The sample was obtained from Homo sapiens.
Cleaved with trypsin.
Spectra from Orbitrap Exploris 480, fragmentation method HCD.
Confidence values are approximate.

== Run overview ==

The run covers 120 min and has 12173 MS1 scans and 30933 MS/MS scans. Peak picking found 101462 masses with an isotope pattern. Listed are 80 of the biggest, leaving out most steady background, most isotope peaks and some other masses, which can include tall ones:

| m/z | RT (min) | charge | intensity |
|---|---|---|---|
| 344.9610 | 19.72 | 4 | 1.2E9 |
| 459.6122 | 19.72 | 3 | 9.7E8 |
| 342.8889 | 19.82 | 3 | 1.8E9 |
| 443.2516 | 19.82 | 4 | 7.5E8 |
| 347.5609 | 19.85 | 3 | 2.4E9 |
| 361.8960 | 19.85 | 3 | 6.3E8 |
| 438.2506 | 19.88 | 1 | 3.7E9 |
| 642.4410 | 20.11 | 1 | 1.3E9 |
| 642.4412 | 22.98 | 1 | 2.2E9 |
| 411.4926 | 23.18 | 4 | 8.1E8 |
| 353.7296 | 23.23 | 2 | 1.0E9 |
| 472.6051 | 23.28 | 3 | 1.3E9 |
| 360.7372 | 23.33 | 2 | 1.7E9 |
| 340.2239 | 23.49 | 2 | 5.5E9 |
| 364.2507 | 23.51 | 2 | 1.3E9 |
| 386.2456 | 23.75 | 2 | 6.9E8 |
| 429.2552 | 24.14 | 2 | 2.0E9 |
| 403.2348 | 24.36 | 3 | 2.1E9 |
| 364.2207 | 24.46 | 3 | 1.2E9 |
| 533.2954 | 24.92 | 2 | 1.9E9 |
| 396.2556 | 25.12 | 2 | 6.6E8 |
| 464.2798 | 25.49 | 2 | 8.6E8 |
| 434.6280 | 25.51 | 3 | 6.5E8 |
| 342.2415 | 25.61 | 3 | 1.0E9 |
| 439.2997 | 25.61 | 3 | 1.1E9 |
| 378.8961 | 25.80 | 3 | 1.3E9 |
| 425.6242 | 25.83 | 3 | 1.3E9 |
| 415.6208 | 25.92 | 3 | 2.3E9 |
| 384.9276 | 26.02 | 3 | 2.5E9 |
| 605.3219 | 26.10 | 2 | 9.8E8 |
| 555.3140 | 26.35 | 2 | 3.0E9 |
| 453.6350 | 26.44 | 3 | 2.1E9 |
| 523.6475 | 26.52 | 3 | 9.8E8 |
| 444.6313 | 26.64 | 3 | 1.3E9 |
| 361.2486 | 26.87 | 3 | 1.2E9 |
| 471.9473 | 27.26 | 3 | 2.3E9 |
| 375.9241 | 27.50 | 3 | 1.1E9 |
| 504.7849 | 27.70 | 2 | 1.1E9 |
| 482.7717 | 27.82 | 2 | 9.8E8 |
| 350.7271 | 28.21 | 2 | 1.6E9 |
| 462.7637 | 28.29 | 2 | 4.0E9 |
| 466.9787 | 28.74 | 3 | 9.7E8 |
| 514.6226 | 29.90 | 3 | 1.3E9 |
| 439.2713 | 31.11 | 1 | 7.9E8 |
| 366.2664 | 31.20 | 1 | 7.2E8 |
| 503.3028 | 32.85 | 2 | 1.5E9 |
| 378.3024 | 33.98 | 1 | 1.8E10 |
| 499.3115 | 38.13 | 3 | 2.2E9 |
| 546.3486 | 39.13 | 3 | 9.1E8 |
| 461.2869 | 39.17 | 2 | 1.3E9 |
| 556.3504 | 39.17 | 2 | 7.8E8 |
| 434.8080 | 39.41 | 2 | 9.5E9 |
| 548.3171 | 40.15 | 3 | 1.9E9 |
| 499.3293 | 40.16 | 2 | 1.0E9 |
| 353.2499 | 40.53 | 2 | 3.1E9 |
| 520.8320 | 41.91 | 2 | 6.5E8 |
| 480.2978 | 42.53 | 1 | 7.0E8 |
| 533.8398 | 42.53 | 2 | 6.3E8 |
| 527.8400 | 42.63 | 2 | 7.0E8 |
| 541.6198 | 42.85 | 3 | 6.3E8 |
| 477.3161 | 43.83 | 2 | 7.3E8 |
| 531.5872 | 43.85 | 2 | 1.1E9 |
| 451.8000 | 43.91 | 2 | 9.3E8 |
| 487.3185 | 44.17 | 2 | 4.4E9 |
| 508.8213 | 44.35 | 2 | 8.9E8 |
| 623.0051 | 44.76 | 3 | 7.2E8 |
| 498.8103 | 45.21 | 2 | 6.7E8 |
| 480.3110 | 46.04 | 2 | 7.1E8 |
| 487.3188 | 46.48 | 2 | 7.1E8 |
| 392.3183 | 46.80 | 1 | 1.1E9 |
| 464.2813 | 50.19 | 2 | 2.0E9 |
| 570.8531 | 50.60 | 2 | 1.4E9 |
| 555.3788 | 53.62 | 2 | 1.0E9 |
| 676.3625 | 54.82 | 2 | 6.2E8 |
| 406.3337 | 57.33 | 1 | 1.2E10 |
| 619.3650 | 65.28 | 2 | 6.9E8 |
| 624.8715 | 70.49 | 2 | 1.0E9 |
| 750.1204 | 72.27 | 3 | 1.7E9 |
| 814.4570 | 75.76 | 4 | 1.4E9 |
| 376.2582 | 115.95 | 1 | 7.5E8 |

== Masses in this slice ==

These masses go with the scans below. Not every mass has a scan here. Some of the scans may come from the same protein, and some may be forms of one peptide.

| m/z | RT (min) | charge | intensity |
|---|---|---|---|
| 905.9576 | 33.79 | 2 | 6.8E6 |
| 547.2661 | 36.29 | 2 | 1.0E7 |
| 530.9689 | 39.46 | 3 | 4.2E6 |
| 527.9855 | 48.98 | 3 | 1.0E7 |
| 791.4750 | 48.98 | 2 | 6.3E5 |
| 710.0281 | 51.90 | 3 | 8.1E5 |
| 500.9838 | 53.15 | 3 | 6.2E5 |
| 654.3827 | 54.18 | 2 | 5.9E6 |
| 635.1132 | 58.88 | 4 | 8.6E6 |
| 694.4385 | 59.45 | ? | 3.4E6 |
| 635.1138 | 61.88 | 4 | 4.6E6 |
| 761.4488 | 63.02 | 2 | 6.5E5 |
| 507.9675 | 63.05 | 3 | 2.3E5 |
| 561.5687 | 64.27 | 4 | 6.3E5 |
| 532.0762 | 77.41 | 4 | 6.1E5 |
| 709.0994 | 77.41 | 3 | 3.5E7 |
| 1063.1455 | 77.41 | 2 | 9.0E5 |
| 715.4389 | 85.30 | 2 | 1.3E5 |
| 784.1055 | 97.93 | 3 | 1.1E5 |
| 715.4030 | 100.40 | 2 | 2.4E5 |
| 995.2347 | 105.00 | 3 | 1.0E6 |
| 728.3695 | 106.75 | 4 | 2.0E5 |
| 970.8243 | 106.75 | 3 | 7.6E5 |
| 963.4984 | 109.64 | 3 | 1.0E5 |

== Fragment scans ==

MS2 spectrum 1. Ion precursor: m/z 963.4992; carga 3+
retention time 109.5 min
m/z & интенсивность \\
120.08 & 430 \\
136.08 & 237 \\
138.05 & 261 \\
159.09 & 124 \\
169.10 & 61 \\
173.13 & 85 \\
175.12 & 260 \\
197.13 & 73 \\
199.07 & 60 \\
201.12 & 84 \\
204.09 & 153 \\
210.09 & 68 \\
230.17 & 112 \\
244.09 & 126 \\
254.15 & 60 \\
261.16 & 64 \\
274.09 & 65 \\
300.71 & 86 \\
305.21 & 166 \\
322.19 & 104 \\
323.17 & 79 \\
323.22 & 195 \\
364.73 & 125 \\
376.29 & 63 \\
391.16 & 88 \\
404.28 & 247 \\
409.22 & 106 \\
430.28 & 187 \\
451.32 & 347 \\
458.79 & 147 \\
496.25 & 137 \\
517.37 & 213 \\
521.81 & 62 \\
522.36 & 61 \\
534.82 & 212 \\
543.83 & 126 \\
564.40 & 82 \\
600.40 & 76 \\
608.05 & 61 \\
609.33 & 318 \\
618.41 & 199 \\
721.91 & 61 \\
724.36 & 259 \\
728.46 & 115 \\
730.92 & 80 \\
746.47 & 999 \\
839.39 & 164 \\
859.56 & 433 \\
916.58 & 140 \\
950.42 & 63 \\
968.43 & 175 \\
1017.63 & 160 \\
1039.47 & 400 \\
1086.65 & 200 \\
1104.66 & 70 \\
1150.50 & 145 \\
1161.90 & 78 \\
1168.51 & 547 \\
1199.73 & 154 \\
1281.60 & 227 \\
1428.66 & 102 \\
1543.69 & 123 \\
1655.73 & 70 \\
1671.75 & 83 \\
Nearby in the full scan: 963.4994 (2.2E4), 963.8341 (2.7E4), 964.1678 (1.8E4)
Fragment assignments: 175.12 (y1), 322.19 (y2), 409.22 (y3), 496.25 (y4), 609.33 (y5), 724.36 (y6), 839.39 (y7), 968.43 (y8), 1039.47 (y9), 1168.51 (y10), 1281.60 (y11), 1428.66 (y12), 1543.69 (y13), 1671.75 (y14), 404.28 (b1), 517.37 (b2), 618.41 (b3), 746.47 (b4), 859.56 (b5), 916.58 (b6), 1017.63 (b7), 1104.66 (b8), 950.42 (y8-18), 1150.50 (y10-18), 600.40 (b3-18), 728.46 (b4-18), 1086.65 (b8-18), 1199.73 (b9-18), 376.29 (a1), 173.13 (int. SI-28), 201.12 (int. SI), 244.09 (int. QD), 261.16 (int. FI), 391.16 (int. QDF), 120.08 (imm. F), 305.21 (whole tag)
Leading candidate: [TMTpro]-VLTQIGTSIQDFIEAEDDLSSFR
Est. probability: 0.99

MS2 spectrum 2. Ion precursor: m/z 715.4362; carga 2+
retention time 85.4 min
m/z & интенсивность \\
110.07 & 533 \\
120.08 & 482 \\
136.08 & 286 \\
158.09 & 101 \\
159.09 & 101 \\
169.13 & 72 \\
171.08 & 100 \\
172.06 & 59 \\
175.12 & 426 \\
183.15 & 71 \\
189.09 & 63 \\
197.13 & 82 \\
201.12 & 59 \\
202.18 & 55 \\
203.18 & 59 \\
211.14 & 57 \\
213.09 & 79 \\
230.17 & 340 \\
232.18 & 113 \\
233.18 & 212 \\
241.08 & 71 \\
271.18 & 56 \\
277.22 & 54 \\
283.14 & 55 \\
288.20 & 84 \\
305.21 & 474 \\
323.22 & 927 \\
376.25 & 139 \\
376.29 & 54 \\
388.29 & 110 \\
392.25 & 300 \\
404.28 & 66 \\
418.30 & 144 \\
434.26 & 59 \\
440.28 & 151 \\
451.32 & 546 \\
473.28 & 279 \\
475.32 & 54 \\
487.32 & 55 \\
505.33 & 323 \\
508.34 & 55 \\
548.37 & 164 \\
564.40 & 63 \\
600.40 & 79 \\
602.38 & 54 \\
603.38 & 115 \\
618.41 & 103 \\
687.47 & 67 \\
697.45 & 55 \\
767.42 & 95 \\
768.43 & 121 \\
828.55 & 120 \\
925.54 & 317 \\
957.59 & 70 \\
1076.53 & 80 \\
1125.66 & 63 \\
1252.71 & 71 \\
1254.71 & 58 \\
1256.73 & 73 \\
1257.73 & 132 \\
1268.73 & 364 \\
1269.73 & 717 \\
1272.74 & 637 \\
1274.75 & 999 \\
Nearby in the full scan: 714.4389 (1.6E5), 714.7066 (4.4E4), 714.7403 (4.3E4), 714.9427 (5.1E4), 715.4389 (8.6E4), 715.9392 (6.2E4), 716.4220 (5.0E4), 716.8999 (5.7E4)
Fragment assignments: 175.12 (y1), 288.20 (y2), 473.28 (y4), 925.54 (y8), 392.25 (b1), 505.33 (b2), 602.38 (b3), 828.55 (b5), 957.59 (b6), 158.09 (y1-17), 271.18 (y2-17), 487.32 (b2-18), 697.45 (b4-18), 305.21 (whole tag)
Leading candidate: [TMTpro]-SLPLLEGQIR
Est. probability: 0.99

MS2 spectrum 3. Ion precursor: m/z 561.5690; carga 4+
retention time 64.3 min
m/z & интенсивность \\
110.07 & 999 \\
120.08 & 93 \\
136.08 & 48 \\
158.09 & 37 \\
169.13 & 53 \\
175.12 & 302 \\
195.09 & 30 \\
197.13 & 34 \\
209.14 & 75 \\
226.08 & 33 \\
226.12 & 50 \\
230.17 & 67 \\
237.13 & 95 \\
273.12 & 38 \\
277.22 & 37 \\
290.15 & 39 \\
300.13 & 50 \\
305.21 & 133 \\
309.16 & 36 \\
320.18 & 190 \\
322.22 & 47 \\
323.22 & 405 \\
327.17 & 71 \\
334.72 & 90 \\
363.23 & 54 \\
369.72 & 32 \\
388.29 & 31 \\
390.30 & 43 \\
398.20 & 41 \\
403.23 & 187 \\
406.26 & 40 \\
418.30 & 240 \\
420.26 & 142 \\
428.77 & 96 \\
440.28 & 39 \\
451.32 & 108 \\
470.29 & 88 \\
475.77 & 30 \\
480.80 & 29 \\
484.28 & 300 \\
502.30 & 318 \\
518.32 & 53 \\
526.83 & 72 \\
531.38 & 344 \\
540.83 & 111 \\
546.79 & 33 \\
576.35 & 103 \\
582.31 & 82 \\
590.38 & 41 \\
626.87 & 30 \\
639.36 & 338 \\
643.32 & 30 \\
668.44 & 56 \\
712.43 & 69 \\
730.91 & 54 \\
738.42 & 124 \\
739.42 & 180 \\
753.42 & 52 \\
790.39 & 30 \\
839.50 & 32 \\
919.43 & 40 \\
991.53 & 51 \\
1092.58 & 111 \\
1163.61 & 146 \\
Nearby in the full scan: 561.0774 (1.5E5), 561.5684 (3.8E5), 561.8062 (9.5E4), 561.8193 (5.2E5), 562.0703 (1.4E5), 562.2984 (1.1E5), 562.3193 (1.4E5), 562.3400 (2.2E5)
Fragment assignments: 175.12 (y1), 290.15 (y2), 403.23 (y3), 502.30 (y4), 639.36 (y5), 320.18 (y5(2+)), 738.42 (y6), 369.72 (y6(2+)), 991.53 (y9), 1092.58 (y10), 546.79 (y10(2+)), 1163.61 (y11), 582.31 (y11(2+)), 418.30 (b1), 531.38 (b2), 668.44 (b3), 334.72 (b3(2+)), 363.23 (b4(2+)), 839.50 (b5), 420.26 (b5(2+)), 484.28 (b6(2+)), 540.83 (b7(2+)), 576.35 (b8(2+)), 626.87 (b9(2+)), 753.42 (b12(2+)), 158.09 (y1-17), 273.12 (y2-17), 475.77 (b6-17(2+)), 390.30 (a1), 195.09 (int. HG), 209.14 (int. VH-28), 237.13 (int. VH), 300.13 (int. GNQ), 110.07 (imm. H), 305.21 (whole tag)
Leading candidate: [TMTpro]-IIHGNQIATN[Ammonia-loss]GVVHVIDR
Est. probability: 0.70
Competing matches: other (0.30)

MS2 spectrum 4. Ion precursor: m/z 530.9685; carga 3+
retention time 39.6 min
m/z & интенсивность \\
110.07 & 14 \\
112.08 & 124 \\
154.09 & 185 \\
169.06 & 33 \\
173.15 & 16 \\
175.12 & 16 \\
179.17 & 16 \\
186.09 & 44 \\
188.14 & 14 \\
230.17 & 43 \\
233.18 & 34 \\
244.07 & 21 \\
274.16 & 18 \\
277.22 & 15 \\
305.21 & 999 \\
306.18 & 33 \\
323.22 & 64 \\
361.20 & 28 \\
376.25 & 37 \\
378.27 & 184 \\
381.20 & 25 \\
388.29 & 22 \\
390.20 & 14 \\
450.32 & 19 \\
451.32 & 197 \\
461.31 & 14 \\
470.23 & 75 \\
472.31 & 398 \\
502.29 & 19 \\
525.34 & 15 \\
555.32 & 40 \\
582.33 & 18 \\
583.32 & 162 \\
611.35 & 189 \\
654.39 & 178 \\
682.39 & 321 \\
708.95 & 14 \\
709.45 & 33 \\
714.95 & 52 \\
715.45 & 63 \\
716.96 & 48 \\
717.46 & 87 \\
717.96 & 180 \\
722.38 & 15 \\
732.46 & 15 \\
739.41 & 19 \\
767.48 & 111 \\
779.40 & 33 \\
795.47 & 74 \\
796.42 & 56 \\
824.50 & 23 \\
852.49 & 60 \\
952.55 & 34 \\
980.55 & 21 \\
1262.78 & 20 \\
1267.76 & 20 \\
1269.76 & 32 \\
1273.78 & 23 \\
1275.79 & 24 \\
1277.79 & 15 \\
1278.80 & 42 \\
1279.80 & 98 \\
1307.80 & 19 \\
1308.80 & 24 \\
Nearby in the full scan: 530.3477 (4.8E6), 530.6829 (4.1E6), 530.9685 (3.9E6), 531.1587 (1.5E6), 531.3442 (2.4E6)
Fragment assignments: 451.32 (y1), 611.35 (y2), 306.18 (y2(2+)), 739.41 (y3), 796.42 (y4), 470.23 (b4), 583.32 (b5), 682.39 (b6), 795.47 (b7), 852.49 (b8), 980.55 (b9), 722.38 (y3-17), 779.40 (y4-17), 390.20 (y4-17(2+)), 555.32 (a5), 654.39 (a6), 767.48 (a7), 824.50 (a8), 952.55 (a9), 305.21 (whole tag)
Leading candidate: RPSEIVIGQC[Carbamidomethyl]K[TMTpro]
Est. probability: 0.99

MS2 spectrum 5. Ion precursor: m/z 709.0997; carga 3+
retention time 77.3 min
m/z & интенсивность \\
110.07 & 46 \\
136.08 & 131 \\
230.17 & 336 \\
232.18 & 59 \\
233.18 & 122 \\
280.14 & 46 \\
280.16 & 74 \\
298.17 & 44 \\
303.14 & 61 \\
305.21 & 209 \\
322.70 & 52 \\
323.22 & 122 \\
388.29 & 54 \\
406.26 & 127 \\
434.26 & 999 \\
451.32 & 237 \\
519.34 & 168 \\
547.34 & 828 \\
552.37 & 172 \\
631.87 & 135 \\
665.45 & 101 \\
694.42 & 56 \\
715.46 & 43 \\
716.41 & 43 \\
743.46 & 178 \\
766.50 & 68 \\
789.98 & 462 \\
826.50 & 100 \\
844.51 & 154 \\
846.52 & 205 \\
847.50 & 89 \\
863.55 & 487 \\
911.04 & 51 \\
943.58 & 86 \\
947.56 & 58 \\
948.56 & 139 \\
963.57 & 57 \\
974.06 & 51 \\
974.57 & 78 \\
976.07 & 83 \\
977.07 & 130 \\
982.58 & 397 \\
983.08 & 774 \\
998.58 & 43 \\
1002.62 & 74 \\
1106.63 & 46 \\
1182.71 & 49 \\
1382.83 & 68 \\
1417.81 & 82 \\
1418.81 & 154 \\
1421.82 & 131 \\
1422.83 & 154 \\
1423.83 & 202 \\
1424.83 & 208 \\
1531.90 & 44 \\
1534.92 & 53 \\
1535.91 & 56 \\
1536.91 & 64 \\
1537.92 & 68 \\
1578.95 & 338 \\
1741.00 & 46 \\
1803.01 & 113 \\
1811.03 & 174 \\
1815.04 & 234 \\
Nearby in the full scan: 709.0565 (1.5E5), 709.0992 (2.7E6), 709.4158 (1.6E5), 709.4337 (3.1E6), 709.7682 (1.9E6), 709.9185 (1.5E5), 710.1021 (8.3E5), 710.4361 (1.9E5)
Fragment assignments: 451.32 (y1), 552.37 (y2), 665.45 (y3), 766.50 (y4), 863.55 (y5), 1182.71 (y7), 1382.83 (y9), 1578.95 (y11), 789.98 (y11(2+)), 846.52 (y12(2+)), 434.26 (b1), 547.34 (b2), 743.46 (b4), 844.51 (b5), 943.58 (b6), 631.87 (b8(2+)), 1002.62 (y6-17), 826.50 (b5-18), 406.26 (a1), 519.34 (a2), 715.46 (a4), 280.16 (int. PVT-18), 298.17 (int. PVT), 716.41 (int. PVTVYR), 136.08 (imm. Y), 305.21 (whole tag)
Leading candidate: [TMTpro]-EIPVTVYRPTLTK[TMTpro]
Est. probability: 0.99

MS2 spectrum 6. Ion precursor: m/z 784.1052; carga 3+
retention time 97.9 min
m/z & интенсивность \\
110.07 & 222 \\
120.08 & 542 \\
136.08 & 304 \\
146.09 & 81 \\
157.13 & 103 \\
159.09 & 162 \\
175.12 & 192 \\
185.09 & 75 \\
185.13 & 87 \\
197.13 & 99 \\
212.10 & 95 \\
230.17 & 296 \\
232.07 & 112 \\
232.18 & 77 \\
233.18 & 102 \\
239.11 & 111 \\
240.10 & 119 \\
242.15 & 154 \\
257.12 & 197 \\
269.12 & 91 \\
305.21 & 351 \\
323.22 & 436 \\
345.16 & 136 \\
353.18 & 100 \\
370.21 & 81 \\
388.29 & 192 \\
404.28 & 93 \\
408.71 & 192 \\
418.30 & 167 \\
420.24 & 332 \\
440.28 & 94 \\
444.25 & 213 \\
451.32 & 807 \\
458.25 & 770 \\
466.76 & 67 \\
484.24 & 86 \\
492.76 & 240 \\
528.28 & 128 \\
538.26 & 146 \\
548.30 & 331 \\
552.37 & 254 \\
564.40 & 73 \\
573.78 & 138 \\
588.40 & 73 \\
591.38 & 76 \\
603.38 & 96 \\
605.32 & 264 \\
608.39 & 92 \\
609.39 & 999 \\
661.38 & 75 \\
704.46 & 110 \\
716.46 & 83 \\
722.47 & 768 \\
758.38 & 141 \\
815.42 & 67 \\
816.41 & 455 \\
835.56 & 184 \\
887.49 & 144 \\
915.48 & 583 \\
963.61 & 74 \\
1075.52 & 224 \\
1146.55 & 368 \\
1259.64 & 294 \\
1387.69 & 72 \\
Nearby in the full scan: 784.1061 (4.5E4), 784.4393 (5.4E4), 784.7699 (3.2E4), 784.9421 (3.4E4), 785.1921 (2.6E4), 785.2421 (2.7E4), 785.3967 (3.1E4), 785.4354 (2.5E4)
Fragment assignments: 451.32 (y1), 552.37 (y2), 609.39 (y3), 722.47 (y4), 835.56 (y5), 963.61 (y6), 420.24 (b1), 548.30 (b2), 605.32 (b3), 816.41 (b5), 915.48 (b6), 1075.52 (b7), 1146.55 (b8), 1259.64 (b9), 1387.69 (b10), 591.38 (y3-18), 704.46 (y4-18), 887.49 (a6), 157.13 (int. AL-28), 185.13 (int. AL), 212.10 (int. PN), 232.07 (int. C[Carbamidomethyl]A), 242.15 (int. LQ), 257.12 (int. QQ), 269.12 (int. GPN), 345.16 (int. C[Carbamidomethyl]AL), 370.21 (int. LQQ), 305.21 (whole tag)
Leading candidate: [TMTpro]-DQGPNVC[Carbamidomethyl]ALQQILGTK[TMTpro]
Est. probability: 0.99

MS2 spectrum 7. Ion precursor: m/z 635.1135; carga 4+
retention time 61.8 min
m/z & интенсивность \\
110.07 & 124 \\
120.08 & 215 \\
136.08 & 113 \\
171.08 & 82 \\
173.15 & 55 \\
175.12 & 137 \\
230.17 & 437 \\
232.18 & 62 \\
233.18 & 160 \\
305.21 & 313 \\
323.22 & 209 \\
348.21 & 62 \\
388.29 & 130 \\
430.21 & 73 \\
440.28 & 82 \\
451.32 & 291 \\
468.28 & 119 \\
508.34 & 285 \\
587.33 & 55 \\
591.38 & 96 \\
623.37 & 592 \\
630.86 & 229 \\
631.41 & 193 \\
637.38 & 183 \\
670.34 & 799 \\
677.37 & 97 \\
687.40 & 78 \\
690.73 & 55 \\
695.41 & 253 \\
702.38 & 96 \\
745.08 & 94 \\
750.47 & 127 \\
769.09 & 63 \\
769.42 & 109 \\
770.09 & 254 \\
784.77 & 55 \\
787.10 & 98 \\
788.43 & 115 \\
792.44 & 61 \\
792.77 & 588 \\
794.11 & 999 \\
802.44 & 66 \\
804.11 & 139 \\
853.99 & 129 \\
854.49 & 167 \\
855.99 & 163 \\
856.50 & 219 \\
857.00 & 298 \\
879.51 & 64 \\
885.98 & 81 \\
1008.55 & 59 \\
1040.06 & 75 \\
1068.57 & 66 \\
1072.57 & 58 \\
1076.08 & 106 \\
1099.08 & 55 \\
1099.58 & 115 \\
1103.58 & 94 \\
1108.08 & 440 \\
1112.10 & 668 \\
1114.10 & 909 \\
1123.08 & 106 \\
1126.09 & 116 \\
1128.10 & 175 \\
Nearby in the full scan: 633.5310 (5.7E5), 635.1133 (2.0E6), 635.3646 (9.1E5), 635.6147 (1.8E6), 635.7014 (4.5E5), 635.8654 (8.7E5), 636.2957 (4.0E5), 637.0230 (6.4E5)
Fragment assignments: 451.32 (y1), 508.34 (y2), 637.38 (y3), 750.47 (y4), 879.51 (y5), 1008.55 (y6), 623.37 (y11(3+)), 690.73 (y13(3+)), 468.28 (b1), 670.34 (b3), 630.86 (b6(2+)), 687.40 (b7(2+)), 677.37 (b12(3+)), 885.98 (b10-17(2+)), 440.28 (a1), 591.38 (int. ASK[TMTpro]), 136.08 (imm. Y), 305.21 (whole tag)
Leading candidate: [TMTpro]-YSDASK[TMTpro]LREEIEGK[TMTpro]
Est. probability: 0.99

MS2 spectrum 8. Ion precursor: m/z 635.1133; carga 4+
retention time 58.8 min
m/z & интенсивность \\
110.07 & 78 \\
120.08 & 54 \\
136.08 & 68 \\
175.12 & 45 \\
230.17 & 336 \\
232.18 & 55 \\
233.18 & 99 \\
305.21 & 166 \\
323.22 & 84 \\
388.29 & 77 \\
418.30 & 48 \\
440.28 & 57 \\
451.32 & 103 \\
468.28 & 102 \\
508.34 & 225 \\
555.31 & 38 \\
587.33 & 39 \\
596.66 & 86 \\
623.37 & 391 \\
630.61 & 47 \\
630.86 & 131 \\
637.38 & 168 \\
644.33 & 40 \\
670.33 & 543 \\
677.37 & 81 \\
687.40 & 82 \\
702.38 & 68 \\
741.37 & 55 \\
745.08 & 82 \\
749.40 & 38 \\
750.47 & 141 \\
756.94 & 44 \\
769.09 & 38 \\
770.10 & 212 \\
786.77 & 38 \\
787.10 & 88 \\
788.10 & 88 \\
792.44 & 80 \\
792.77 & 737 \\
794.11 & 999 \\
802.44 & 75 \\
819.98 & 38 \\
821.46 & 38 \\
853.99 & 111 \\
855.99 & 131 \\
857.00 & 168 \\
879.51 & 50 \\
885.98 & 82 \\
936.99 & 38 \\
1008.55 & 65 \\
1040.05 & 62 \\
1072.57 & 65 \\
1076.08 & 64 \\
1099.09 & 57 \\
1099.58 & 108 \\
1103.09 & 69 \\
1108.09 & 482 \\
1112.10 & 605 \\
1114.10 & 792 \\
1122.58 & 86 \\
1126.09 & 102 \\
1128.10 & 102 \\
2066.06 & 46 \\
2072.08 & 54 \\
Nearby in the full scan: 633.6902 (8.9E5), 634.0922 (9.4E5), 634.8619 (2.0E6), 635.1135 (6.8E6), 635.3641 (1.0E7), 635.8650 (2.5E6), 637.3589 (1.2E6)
The same precursor as scan 7, but 3 min earlier. Shared peaks include that scan's b12(3+), y1, y2, y3, y4, y5, y6 and y11(3+).
Fragment assignments: 451.32 (y1), 508.34 (y2), 637.38 (y3), 750.47 (y4), 879.51 (y5), 1008.55 (y6), 623.37 (y11(3+)), 468.28 (b1), 555.31 (b2), 670.33 (b3), 741.37 (b4), 630.86 (b6(2+)), 687.40 (b7(2+)), 596.66 (b10(3+)), 677.37 (b12(3+)), 756.94 (b8-17(2+)), 821.46 (b9-17(2+)), 885.98 (b10-17(2+)), 440.28 (a1), 630.61 (precursor-18(4+)), 136.08 (imm. Y), 305.21 (whole tag)
Leading candidate: [TMTpro]-YSDASK[TMTpro]LREEIEGK[TMTpro]
Est. probability: 0.99

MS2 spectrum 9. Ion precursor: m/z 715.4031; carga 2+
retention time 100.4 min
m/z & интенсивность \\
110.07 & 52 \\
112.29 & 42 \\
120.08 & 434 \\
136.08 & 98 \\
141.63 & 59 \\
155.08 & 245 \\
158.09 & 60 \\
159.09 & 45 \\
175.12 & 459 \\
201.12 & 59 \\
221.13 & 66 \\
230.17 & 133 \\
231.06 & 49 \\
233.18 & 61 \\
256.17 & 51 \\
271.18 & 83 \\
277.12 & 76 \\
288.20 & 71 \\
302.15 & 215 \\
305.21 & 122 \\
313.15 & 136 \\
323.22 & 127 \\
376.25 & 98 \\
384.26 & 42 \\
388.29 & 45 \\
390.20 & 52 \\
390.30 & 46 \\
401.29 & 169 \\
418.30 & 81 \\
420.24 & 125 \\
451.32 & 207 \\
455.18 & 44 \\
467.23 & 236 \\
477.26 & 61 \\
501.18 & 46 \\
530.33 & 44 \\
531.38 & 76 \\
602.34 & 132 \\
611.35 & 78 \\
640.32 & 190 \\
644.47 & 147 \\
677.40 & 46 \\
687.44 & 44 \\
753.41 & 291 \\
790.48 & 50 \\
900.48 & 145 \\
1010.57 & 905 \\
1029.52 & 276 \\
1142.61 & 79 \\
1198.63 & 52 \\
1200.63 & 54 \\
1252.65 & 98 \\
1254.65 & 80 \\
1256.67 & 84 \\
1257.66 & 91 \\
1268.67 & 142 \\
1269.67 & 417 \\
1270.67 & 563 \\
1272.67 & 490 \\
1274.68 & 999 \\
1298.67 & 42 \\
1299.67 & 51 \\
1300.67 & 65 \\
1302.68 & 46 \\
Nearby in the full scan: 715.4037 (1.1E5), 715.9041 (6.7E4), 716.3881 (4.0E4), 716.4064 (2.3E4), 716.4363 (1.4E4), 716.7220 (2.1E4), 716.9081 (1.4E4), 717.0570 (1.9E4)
Fragment assignments: 175.12 (y1), 288.20 (y2), 401.29 (y3), 530.33 (y4), 677.40 (y5), 790.48 (y6), 1010.57 (y8), 420.24 (b1), 477.26 (b2), 640.32 (b3), 753.41 (b4), 900.48 (b5), 1029.52 (b6), 1142.61 (b7), 158.09 (y1-17), 271.18 (y2-17), 384.26 (y3-17), 390.20 (int. LFQ[Deamidated]), 120.08 (imm. F), 136.08 (imm. Y), 305.21 (whole tag)
Leading candidate: [TMTpro]-DGYLFQ[Deamidated]LLR
Est. probability: 0.99

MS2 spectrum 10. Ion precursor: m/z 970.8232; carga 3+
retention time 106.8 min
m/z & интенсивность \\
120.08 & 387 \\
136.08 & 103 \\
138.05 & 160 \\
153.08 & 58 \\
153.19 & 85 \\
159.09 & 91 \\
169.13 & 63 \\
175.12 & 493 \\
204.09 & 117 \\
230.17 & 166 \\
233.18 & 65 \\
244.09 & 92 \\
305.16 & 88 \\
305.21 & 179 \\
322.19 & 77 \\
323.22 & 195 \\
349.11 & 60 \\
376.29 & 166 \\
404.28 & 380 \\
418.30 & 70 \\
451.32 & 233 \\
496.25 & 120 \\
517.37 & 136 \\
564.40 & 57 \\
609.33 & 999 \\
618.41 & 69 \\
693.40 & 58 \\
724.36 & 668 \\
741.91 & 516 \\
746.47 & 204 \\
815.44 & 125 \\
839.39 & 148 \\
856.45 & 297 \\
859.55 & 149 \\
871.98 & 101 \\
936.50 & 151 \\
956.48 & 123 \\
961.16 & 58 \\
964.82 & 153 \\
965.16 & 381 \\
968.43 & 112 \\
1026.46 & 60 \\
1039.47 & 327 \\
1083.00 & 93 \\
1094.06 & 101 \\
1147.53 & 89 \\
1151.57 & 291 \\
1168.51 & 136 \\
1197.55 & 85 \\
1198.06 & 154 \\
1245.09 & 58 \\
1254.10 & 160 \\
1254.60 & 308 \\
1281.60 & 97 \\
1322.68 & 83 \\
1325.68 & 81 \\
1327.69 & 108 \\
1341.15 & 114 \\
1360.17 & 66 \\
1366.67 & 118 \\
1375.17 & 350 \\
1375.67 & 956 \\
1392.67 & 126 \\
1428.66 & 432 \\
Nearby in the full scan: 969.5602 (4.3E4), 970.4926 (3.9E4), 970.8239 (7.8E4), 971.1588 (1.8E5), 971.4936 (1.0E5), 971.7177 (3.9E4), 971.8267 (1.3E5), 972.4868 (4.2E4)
Compared with scan 1, the neutral mass is about 21.97 Da heavier. The peaks in common include that scan's y5, y6, y7, y8, y9, y10, y11 and y12.
Fragment assignments: 175.12 (y1), 322.19 (y2), 496.25 (y4), 609.33 (y5), 724.36 (y6), 839.39 (y7), 968.43 (y8), 1039.47 (y9), 1168.51 (y10), 1281.60 (y11), 1428.66 (y12), 1026.46 (y18(2+)), 1083.00 (y19(2+)), 1197.55 (y21(2+)), 1254.10 (y22(2+)), 404.28 (b1), 517.37 (b2), 618.41 (b3), 746.47 (b4), 859.55 (b5), 305.16 (y2-17), 1245.09 (y22-18(2+)), 376.29 (a1), 964.82 (precursor-18(3+)), 965.16 (precursor-17(3+)), 120.08 (imm. F), 305.21 (whole tag), 1198.06 (y21(2+)+i), 1254.60 (y22(2+)+i)
Leading candidate: [TMTpro]-VLTQIGTSIQDFIEAEDDLSSFR + a sodium ion in place of a proton (+21.982 Da) (site open)
Est. probability: 0.90

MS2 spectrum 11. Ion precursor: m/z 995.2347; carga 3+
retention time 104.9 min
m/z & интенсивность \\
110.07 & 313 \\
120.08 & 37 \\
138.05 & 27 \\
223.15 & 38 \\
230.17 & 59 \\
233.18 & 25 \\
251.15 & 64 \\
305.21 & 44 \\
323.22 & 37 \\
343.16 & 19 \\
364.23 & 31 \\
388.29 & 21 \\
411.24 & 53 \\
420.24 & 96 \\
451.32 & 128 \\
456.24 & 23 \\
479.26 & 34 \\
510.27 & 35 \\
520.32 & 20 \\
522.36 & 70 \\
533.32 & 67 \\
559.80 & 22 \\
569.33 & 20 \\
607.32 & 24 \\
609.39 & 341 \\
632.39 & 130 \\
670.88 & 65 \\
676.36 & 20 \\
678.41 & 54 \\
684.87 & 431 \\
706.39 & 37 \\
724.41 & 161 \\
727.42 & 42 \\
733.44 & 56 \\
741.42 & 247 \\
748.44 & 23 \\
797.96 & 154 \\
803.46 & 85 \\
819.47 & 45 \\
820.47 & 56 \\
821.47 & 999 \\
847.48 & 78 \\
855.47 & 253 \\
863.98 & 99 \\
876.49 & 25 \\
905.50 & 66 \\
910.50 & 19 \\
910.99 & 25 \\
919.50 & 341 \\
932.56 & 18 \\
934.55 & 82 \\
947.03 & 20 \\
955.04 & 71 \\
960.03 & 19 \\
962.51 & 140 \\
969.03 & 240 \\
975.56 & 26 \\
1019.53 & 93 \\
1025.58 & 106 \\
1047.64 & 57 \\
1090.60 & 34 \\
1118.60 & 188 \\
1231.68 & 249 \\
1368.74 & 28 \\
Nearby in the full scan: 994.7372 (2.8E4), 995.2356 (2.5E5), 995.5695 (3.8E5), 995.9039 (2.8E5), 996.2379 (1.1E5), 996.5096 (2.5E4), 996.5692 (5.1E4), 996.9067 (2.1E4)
Fragment assignments: 451.32 (y1), 522.36 (y2), 609.39 (y3), 724.41 (y4), 821.47 (y5), 411.24 (y5(2+)), 934.55 (y6), 1047.64 (y7), 420.24 (b1), 533.32 (b2), 632.39 (b3), 733.44 (b4), 847.48 (b5), 962.51 (b6), 1019.53 (b7), 1118.60 (b8), 1231.68 (b9), 1368.74 (b10), 684.87 (b10(2+)), 741.42 (b11(2+)), 797.96 (b12(2+)), 855.47 (b13(2+)), 919.50 (b14(2+)), 969.03 (b15(2+)), 1025.58 (b16(2+)), 803.46 (y5-18), 676.36 (b10-17(2+)), 910.50 (b14-18(2+)), 910.99 (b14-17(2+)), 960.03 (b15-18(2+)), 1090.60 (a8), 223.15 (int. IH-28), 251.15 (int. IH), 343.16 (int. DQV), 364.23 (int. IHL), 456.24 (int. IDQV), 479.26 (int. HLID), 110.07 (imm. H), 305.21 (whole tag)
Leading candidate: [TMTpro]-DIVTNN[Deamidated]GVIHLIDQVLIPDSAK[TMTpro]
Est. probability: 0.99

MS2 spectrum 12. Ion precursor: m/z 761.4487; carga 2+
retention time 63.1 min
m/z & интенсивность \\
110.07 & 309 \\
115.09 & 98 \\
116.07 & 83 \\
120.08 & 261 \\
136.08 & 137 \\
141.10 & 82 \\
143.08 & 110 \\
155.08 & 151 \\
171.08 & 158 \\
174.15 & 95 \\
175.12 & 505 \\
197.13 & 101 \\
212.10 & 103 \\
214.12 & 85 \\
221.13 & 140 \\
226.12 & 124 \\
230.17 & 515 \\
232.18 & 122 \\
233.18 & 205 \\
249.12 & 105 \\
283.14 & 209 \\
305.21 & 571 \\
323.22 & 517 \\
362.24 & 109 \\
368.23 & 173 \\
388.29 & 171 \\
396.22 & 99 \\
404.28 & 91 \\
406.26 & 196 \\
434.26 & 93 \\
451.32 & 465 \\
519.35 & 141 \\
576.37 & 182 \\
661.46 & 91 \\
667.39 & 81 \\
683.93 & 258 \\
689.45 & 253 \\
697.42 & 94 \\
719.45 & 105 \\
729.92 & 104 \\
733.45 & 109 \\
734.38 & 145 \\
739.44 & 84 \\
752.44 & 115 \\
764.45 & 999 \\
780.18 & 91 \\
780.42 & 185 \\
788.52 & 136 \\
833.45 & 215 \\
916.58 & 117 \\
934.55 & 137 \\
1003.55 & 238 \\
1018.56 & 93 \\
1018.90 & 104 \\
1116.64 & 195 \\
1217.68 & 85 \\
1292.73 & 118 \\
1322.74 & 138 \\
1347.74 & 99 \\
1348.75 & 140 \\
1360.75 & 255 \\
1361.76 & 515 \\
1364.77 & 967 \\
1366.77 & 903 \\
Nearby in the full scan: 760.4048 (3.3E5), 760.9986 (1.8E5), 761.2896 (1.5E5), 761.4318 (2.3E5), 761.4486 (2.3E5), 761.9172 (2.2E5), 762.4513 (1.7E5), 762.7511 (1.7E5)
Fragment assignments: 175.12 (y1), 734.38 (y7), 833.45 (y8), 1003.55 (y10), 1116.64 (y11), 406.26 (b1), 519.35 (b2), 576.37 (b3), 689.45 (b4), 788.52 (b5), 916.58 (b7), 661.46 (a4), 752.44 (precursor-18(2+)), 305.21 (whole tag)
Leading candidate: [TMTpro]-TLGIVGATTTQR
Est. probability: 0.99

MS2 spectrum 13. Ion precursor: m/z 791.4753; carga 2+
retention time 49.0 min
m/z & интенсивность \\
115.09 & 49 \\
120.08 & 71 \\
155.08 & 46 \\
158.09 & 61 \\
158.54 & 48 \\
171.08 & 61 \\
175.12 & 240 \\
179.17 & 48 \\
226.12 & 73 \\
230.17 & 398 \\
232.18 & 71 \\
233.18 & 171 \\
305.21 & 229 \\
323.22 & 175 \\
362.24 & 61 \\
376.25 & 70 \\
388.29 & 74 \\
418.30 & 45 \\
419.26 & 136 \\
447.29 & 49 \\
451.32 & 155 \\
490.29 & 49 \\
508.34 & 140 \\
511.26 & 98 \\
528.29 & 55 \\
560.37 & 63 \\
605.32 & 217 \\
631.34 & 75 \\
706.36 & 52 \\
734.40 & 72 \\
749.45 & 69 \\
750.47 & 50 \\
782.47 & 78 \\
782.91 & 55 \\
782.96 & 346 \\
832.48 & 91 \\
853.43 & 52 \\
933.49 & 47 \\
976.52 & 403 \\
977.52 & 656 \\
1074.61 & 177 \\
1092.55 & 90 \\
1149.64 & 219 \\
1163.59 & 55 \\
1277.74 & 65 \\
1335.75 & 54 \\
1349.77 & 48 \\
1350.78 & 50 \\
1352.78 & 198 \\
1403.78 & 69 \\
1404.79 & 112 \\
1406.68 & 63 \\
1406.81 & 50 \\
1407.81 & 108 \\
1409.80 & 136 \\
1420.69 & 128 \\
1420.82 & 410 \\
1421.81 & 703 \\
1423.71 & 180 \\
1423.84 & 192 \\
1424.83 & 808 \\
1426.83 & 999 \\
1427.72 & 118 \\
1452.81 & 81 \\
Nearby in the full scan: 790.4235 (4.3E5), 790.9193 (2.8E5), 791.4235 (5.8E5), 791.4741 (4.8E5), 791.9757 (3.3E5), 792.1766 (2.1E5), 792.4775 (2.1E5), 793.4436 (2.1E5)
Relative to scan 8, the neutral mass is about 955.49 Da lighter. Shared peaks include that scan's y1, y2 and y4.
Fragment assignments: 451.32 (y1), 508.34 (y2), 750.47 (y4), 418.30 (b1), 832.48 (b4), 1074.61 (b6), 782.47 (precursor-18(2+)), 782.96 (precursor-17(2+)), 305.21 (whole tag)
Leading candidate: [TMTpro]-LREEIEGK[TMTpro]
Est. probability: 0.90

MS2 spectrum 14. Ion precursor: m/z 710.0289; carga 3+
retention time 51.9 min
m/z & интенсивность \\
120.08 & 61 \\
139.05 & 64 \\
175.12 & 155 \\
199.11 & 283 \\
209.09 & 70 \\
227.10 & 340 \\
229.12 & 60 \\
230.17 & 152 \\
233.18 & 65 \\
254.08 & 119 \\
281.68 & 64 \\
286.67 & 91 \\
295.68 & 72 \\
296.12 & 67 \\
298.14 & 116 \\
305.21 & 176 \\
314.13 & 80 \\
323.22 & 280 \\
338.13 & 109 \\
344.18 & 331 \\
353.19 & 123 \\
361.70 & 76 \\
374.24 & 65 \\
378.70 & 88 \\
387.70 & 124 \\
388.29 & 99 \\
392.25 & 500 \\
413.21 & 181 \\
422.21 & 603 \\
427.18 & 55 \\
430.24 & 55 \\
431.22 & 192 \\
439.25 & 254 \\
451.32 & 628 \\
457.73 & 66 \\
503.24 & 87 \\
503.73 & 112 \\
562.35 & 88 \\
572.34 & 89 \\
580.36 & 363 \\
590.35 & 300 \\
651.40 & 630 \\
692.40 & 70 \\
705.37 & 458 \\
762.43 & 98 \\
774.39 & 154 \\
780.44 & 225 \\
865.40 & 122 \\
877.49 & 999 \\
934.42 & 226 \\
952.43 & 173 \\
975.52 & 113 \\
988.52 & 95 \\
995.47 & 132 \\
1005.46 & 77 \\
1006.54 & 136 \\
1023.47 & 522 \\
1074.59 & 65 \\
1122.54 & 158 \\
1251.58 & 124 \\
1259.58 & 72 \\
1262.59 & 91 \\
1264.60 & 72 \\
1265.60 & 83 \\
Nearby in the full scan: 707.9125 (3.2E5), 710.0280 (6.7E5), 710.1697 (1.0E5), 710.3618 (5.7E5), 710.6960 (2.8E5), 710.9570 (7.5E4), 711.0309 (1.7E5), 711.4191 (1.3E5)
Fragment assignments: 451.32 (y1), 580.36 (y2), 651.40 (y3), 780.44 (y4), 877.49 (y5), 439.25 (y5(2+)), 1006.54 (y6), 392.25 (b1), 590.35 (b3), 705.37 (b4), 865.40 (b5), 952.43 (b6), 1023.47 (b7), 1122.54 (b8), 1251.58 (b9), 281.68 (y2-18(2+)), 762.43 (y4-18), 430.24 (y5-18(2+)), 988.52 (y6-18), 572.34 (b3-18), 934.42 (b6-18), 1005.46 (b7-18), 562.35 (a3), 995.47 (a7), 199.11 (int. PT), 209.09 (int. EP-18), 227.10 (int. EP), 229.12 (int. VE), 296.12 (int. PTD-18), 298.14 (int. PEA), 314.13 (int. PTD), 427.18 (int. EPEA), 305.21 (whole tag)
Leading candidate: [TMTpro]-SPTDC[Carbamidomethyl]SAVEPEAEK[TMTpro]
Est. probability: 0.99

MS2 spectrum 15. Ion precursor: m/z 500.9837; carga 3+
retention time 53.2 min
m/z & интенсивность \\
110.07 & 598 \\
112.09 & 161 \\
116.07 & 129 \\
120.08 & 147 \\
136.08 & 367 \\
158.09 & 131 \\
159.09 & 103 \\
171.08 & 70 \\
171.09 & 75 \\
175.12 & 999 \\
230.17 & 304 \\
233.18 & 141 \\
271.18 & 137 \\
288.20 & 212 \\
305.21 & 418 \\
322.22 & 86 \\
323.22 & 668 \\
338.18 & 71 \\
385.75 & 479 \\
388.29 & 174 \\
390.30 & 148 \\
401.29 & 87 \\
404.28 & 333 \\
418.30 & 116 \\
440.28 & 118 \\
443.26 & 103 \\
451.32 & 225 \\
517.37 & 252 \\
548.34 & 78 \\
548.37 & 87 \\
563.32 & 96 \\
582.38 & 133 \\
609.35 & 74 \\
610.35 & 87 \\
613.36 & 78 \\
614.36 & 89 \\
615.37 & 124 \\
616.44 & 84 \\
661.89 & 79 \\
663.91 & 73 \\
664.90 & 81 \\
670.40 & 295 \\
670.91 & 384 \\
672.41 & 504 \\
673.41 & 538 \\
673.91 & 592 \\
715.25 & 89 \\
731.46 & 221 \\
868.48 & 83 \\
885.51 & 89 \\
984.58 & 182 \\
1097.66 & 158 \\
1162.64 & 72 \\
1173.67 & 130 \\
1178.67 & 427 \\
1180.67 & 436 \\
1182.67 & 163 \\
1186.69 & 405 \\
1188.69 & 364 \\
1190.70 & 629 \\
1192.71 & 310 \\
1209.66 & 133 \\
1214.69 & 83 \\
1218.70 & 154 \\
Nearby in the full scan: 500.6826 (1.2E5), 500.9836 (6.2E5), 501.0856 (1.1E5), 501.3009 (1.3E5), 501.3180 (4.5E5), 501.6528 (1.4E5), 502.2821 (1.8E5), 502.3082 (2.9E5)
Fragment assignments: 175.12 (y1), 338.18 (y2), 385.75 (y3(2+)), 885.51 (y4), 443.26 (y4(2+)), 984.58 (y5), 1097.66 (y6), 404.28 (b1), 517.37 (b2), 616.44 (b3), 731.46 (b4), 582.38 (b5(2+)), 663.91 (b6(2+)), 158.09 (y1-17), 868.48 (y4-17), 112.09 (imm. R-17), 136.08 (imm. Y), 305.21 (whole tag)
Leading candidate: [TMTpro]-VIVDK[TMTpro]YR
Est. probability: 0.99

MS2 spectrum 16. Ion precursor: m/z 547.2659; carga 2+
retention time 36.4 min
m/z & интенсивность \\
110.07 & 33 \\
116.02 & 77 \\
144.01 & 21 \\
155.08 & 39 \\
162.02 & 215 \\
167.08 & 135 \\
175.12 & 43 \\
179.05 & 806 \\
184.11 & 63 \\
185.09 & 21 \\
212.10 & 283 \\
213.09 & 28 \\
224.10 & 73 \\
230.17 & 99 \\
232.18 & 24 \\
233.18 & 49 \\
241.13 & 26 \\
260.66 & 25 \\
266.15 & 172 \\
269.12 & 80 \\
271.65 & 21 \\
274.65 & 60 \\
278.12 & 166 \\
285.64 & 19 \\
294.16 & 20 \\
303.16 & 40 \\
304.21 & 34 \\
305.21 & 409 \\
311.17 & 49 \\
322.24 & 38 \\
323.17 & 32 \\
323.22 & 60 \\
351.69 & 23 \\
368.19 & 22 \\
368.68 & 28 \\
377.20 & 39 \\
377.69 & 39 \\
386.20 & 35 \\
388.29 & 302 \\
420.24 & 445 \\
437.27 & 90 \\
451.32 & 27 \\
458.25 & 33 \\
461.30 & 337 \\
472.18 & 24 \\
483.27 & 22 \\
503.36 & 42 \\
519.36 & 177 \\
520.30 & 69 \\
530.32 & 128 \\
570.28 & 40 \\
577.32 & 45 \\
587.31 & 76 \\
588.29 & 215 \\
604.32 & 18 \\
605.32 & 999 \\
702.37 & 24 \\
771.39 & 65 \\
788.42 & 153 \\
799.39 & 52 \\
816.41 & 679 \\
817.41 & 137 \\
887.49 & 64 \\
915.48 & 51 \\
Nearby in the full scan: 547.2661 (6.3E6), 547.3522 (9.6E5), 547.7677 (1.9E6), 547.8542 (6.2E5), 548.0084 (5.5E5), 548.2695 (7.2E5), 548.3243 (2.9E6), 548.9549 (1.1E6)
Relative to scan 6, this peptide measures about 1256.78 Da lighter. Recurring here: that scan's b1, b3, b5 and b6.
Fragment assignments: 179.05 (y1), 278.12 (y2), 420.24 (b1), 605.32 (b3), 702.37 (b4), 816.41 (b5), 915.48 (b6), 472.18 (y4-17), 587.31 (b3-18), 588.29 (b3-17), 799.39 (b5-17), 520.30 (a2), 577.32 (a3), 788.42 (a5), 887.49 (a6), 155.08 (int. GP), 184.11 (int. PN-28), 212.10 (int. PN), 269.12 (int. GPN), 311.17 (int. PNV), 368.19 (int. GPNV), 305.21 (whole tag)
Leading candidate: [TMTpro]-DQGPNVC[Carbamidomethyl]
Est. probability: 0.98

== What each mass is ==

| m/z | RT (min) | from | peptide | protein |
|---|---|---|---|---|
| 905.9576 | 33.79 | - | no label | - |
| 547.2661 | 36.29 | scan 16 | [TMTpro]-DQGPNVC[Carbamidomethyl] | POSTN |
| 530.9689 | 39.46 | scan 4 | RPSEIVIGQC[Carbamidomethyl]K[TMTpro] | HRG |
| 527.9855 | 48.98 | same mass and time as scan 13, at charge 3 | [TMTpro]-LREEIEGK[TMTpro] | POSTN |
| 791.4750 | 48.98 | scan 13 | [TMTpro]-LREEIEGK[TMTpro] | POSTN |
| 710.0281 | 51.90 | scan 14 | [TMTpro]-SPTDC[Carbamidomethyl]SAVEPEAEK[TMTpro] | HRG |
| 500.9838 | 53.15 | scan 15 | [TMTpro]-VIVDK[TMTpro]YR | CNP |
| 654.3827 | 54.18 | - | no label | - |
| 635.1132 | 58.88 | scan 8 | [TMTpro]-YSDASK[TMTpro]LREEIEGK[TMTpro] | POSTN |
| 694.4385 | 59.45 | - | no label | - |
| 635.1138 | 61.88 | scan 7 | [TMTpro]-YSDASK[TMTpro]LREEIEGK[TMTpro] | POSTN |
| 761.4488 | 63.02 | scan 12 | [TMTpro]-TLGIVGATTTQR | POSTN |
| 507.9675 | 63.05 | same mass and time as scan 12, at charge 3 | [TMTpro]-TLGIVGATTTQR | POSTN |
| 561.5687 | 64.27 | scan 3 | [TMTpro]-IIHGNQIATN[Ammonia-loss]GVVHVIDR (uncertain) | POSTN, if the peptide is right |
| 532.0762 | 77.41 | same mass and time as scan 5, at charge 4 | [TMTpro]-EIPVTVYRPTLTK[TMTpro] | a variant or close relative of POSTN |
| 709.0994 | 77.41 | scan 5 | [TMTpro]-EIPVTVYRPTLTK[TMTpro] | a variant or close relative of POSTN |
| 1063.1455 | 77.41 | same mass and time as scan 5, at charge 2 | [TMTpro]-EIPVTVYRPTLTK[TMTpro] | a variant or close relative of POSTN |
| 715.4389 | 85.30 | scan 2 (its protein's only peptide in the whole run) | [TMTpro]-SLPLLEGQIR | MX2 (rests on one peptide) |
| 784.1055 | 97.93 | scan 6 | [TMTpro]-DQGPNVC[Carbamidomethyl]ALQQILGTK[TMTpro] | POSTN |
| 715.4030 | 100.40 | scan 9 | [TMTpro]-DGYLFQ[Deamidated]LLR | HRG |
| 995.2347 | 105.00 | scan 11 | [TMTpro]-DIVTNN[Deamidated]GVIHLIDQVLIPDSAK[TMTpro] | POSTN |
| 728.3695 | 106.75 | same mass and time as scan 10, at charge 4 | [TMTpro]-VLTQIGTSIQDFIEAEDDLSSFR and a sodium ion in place of a proton (+21.982 Da), position not fixed by the fragments | POSTN |
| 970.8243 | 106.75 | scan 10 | [TMTpro]-VLTQIGTSIQDFIEAEDDLSSFR and a sodium ion in place of a proton (+21.982 Da), position not fixed by the fragments | POSTN |
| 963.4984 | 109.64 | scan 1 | [TMTpro]-VLTQIGTSIQDFIEAEDDLSSFR | POSTN |

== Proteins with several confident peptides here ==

- Scans 1, 5, 6, 7, 8, 10, 11, 12, 13 and 16: 8 peptides of Periostin (POSTN, Q15063) or of its close relatives. Scan 3 may belong here too.
- Scans 4, 9 and 14: 3 peptides of Histidine-rich glycoprotein (HRG, P04196). These scans cover residues 20-33, 44-52 and 96-106 of its 525 residues.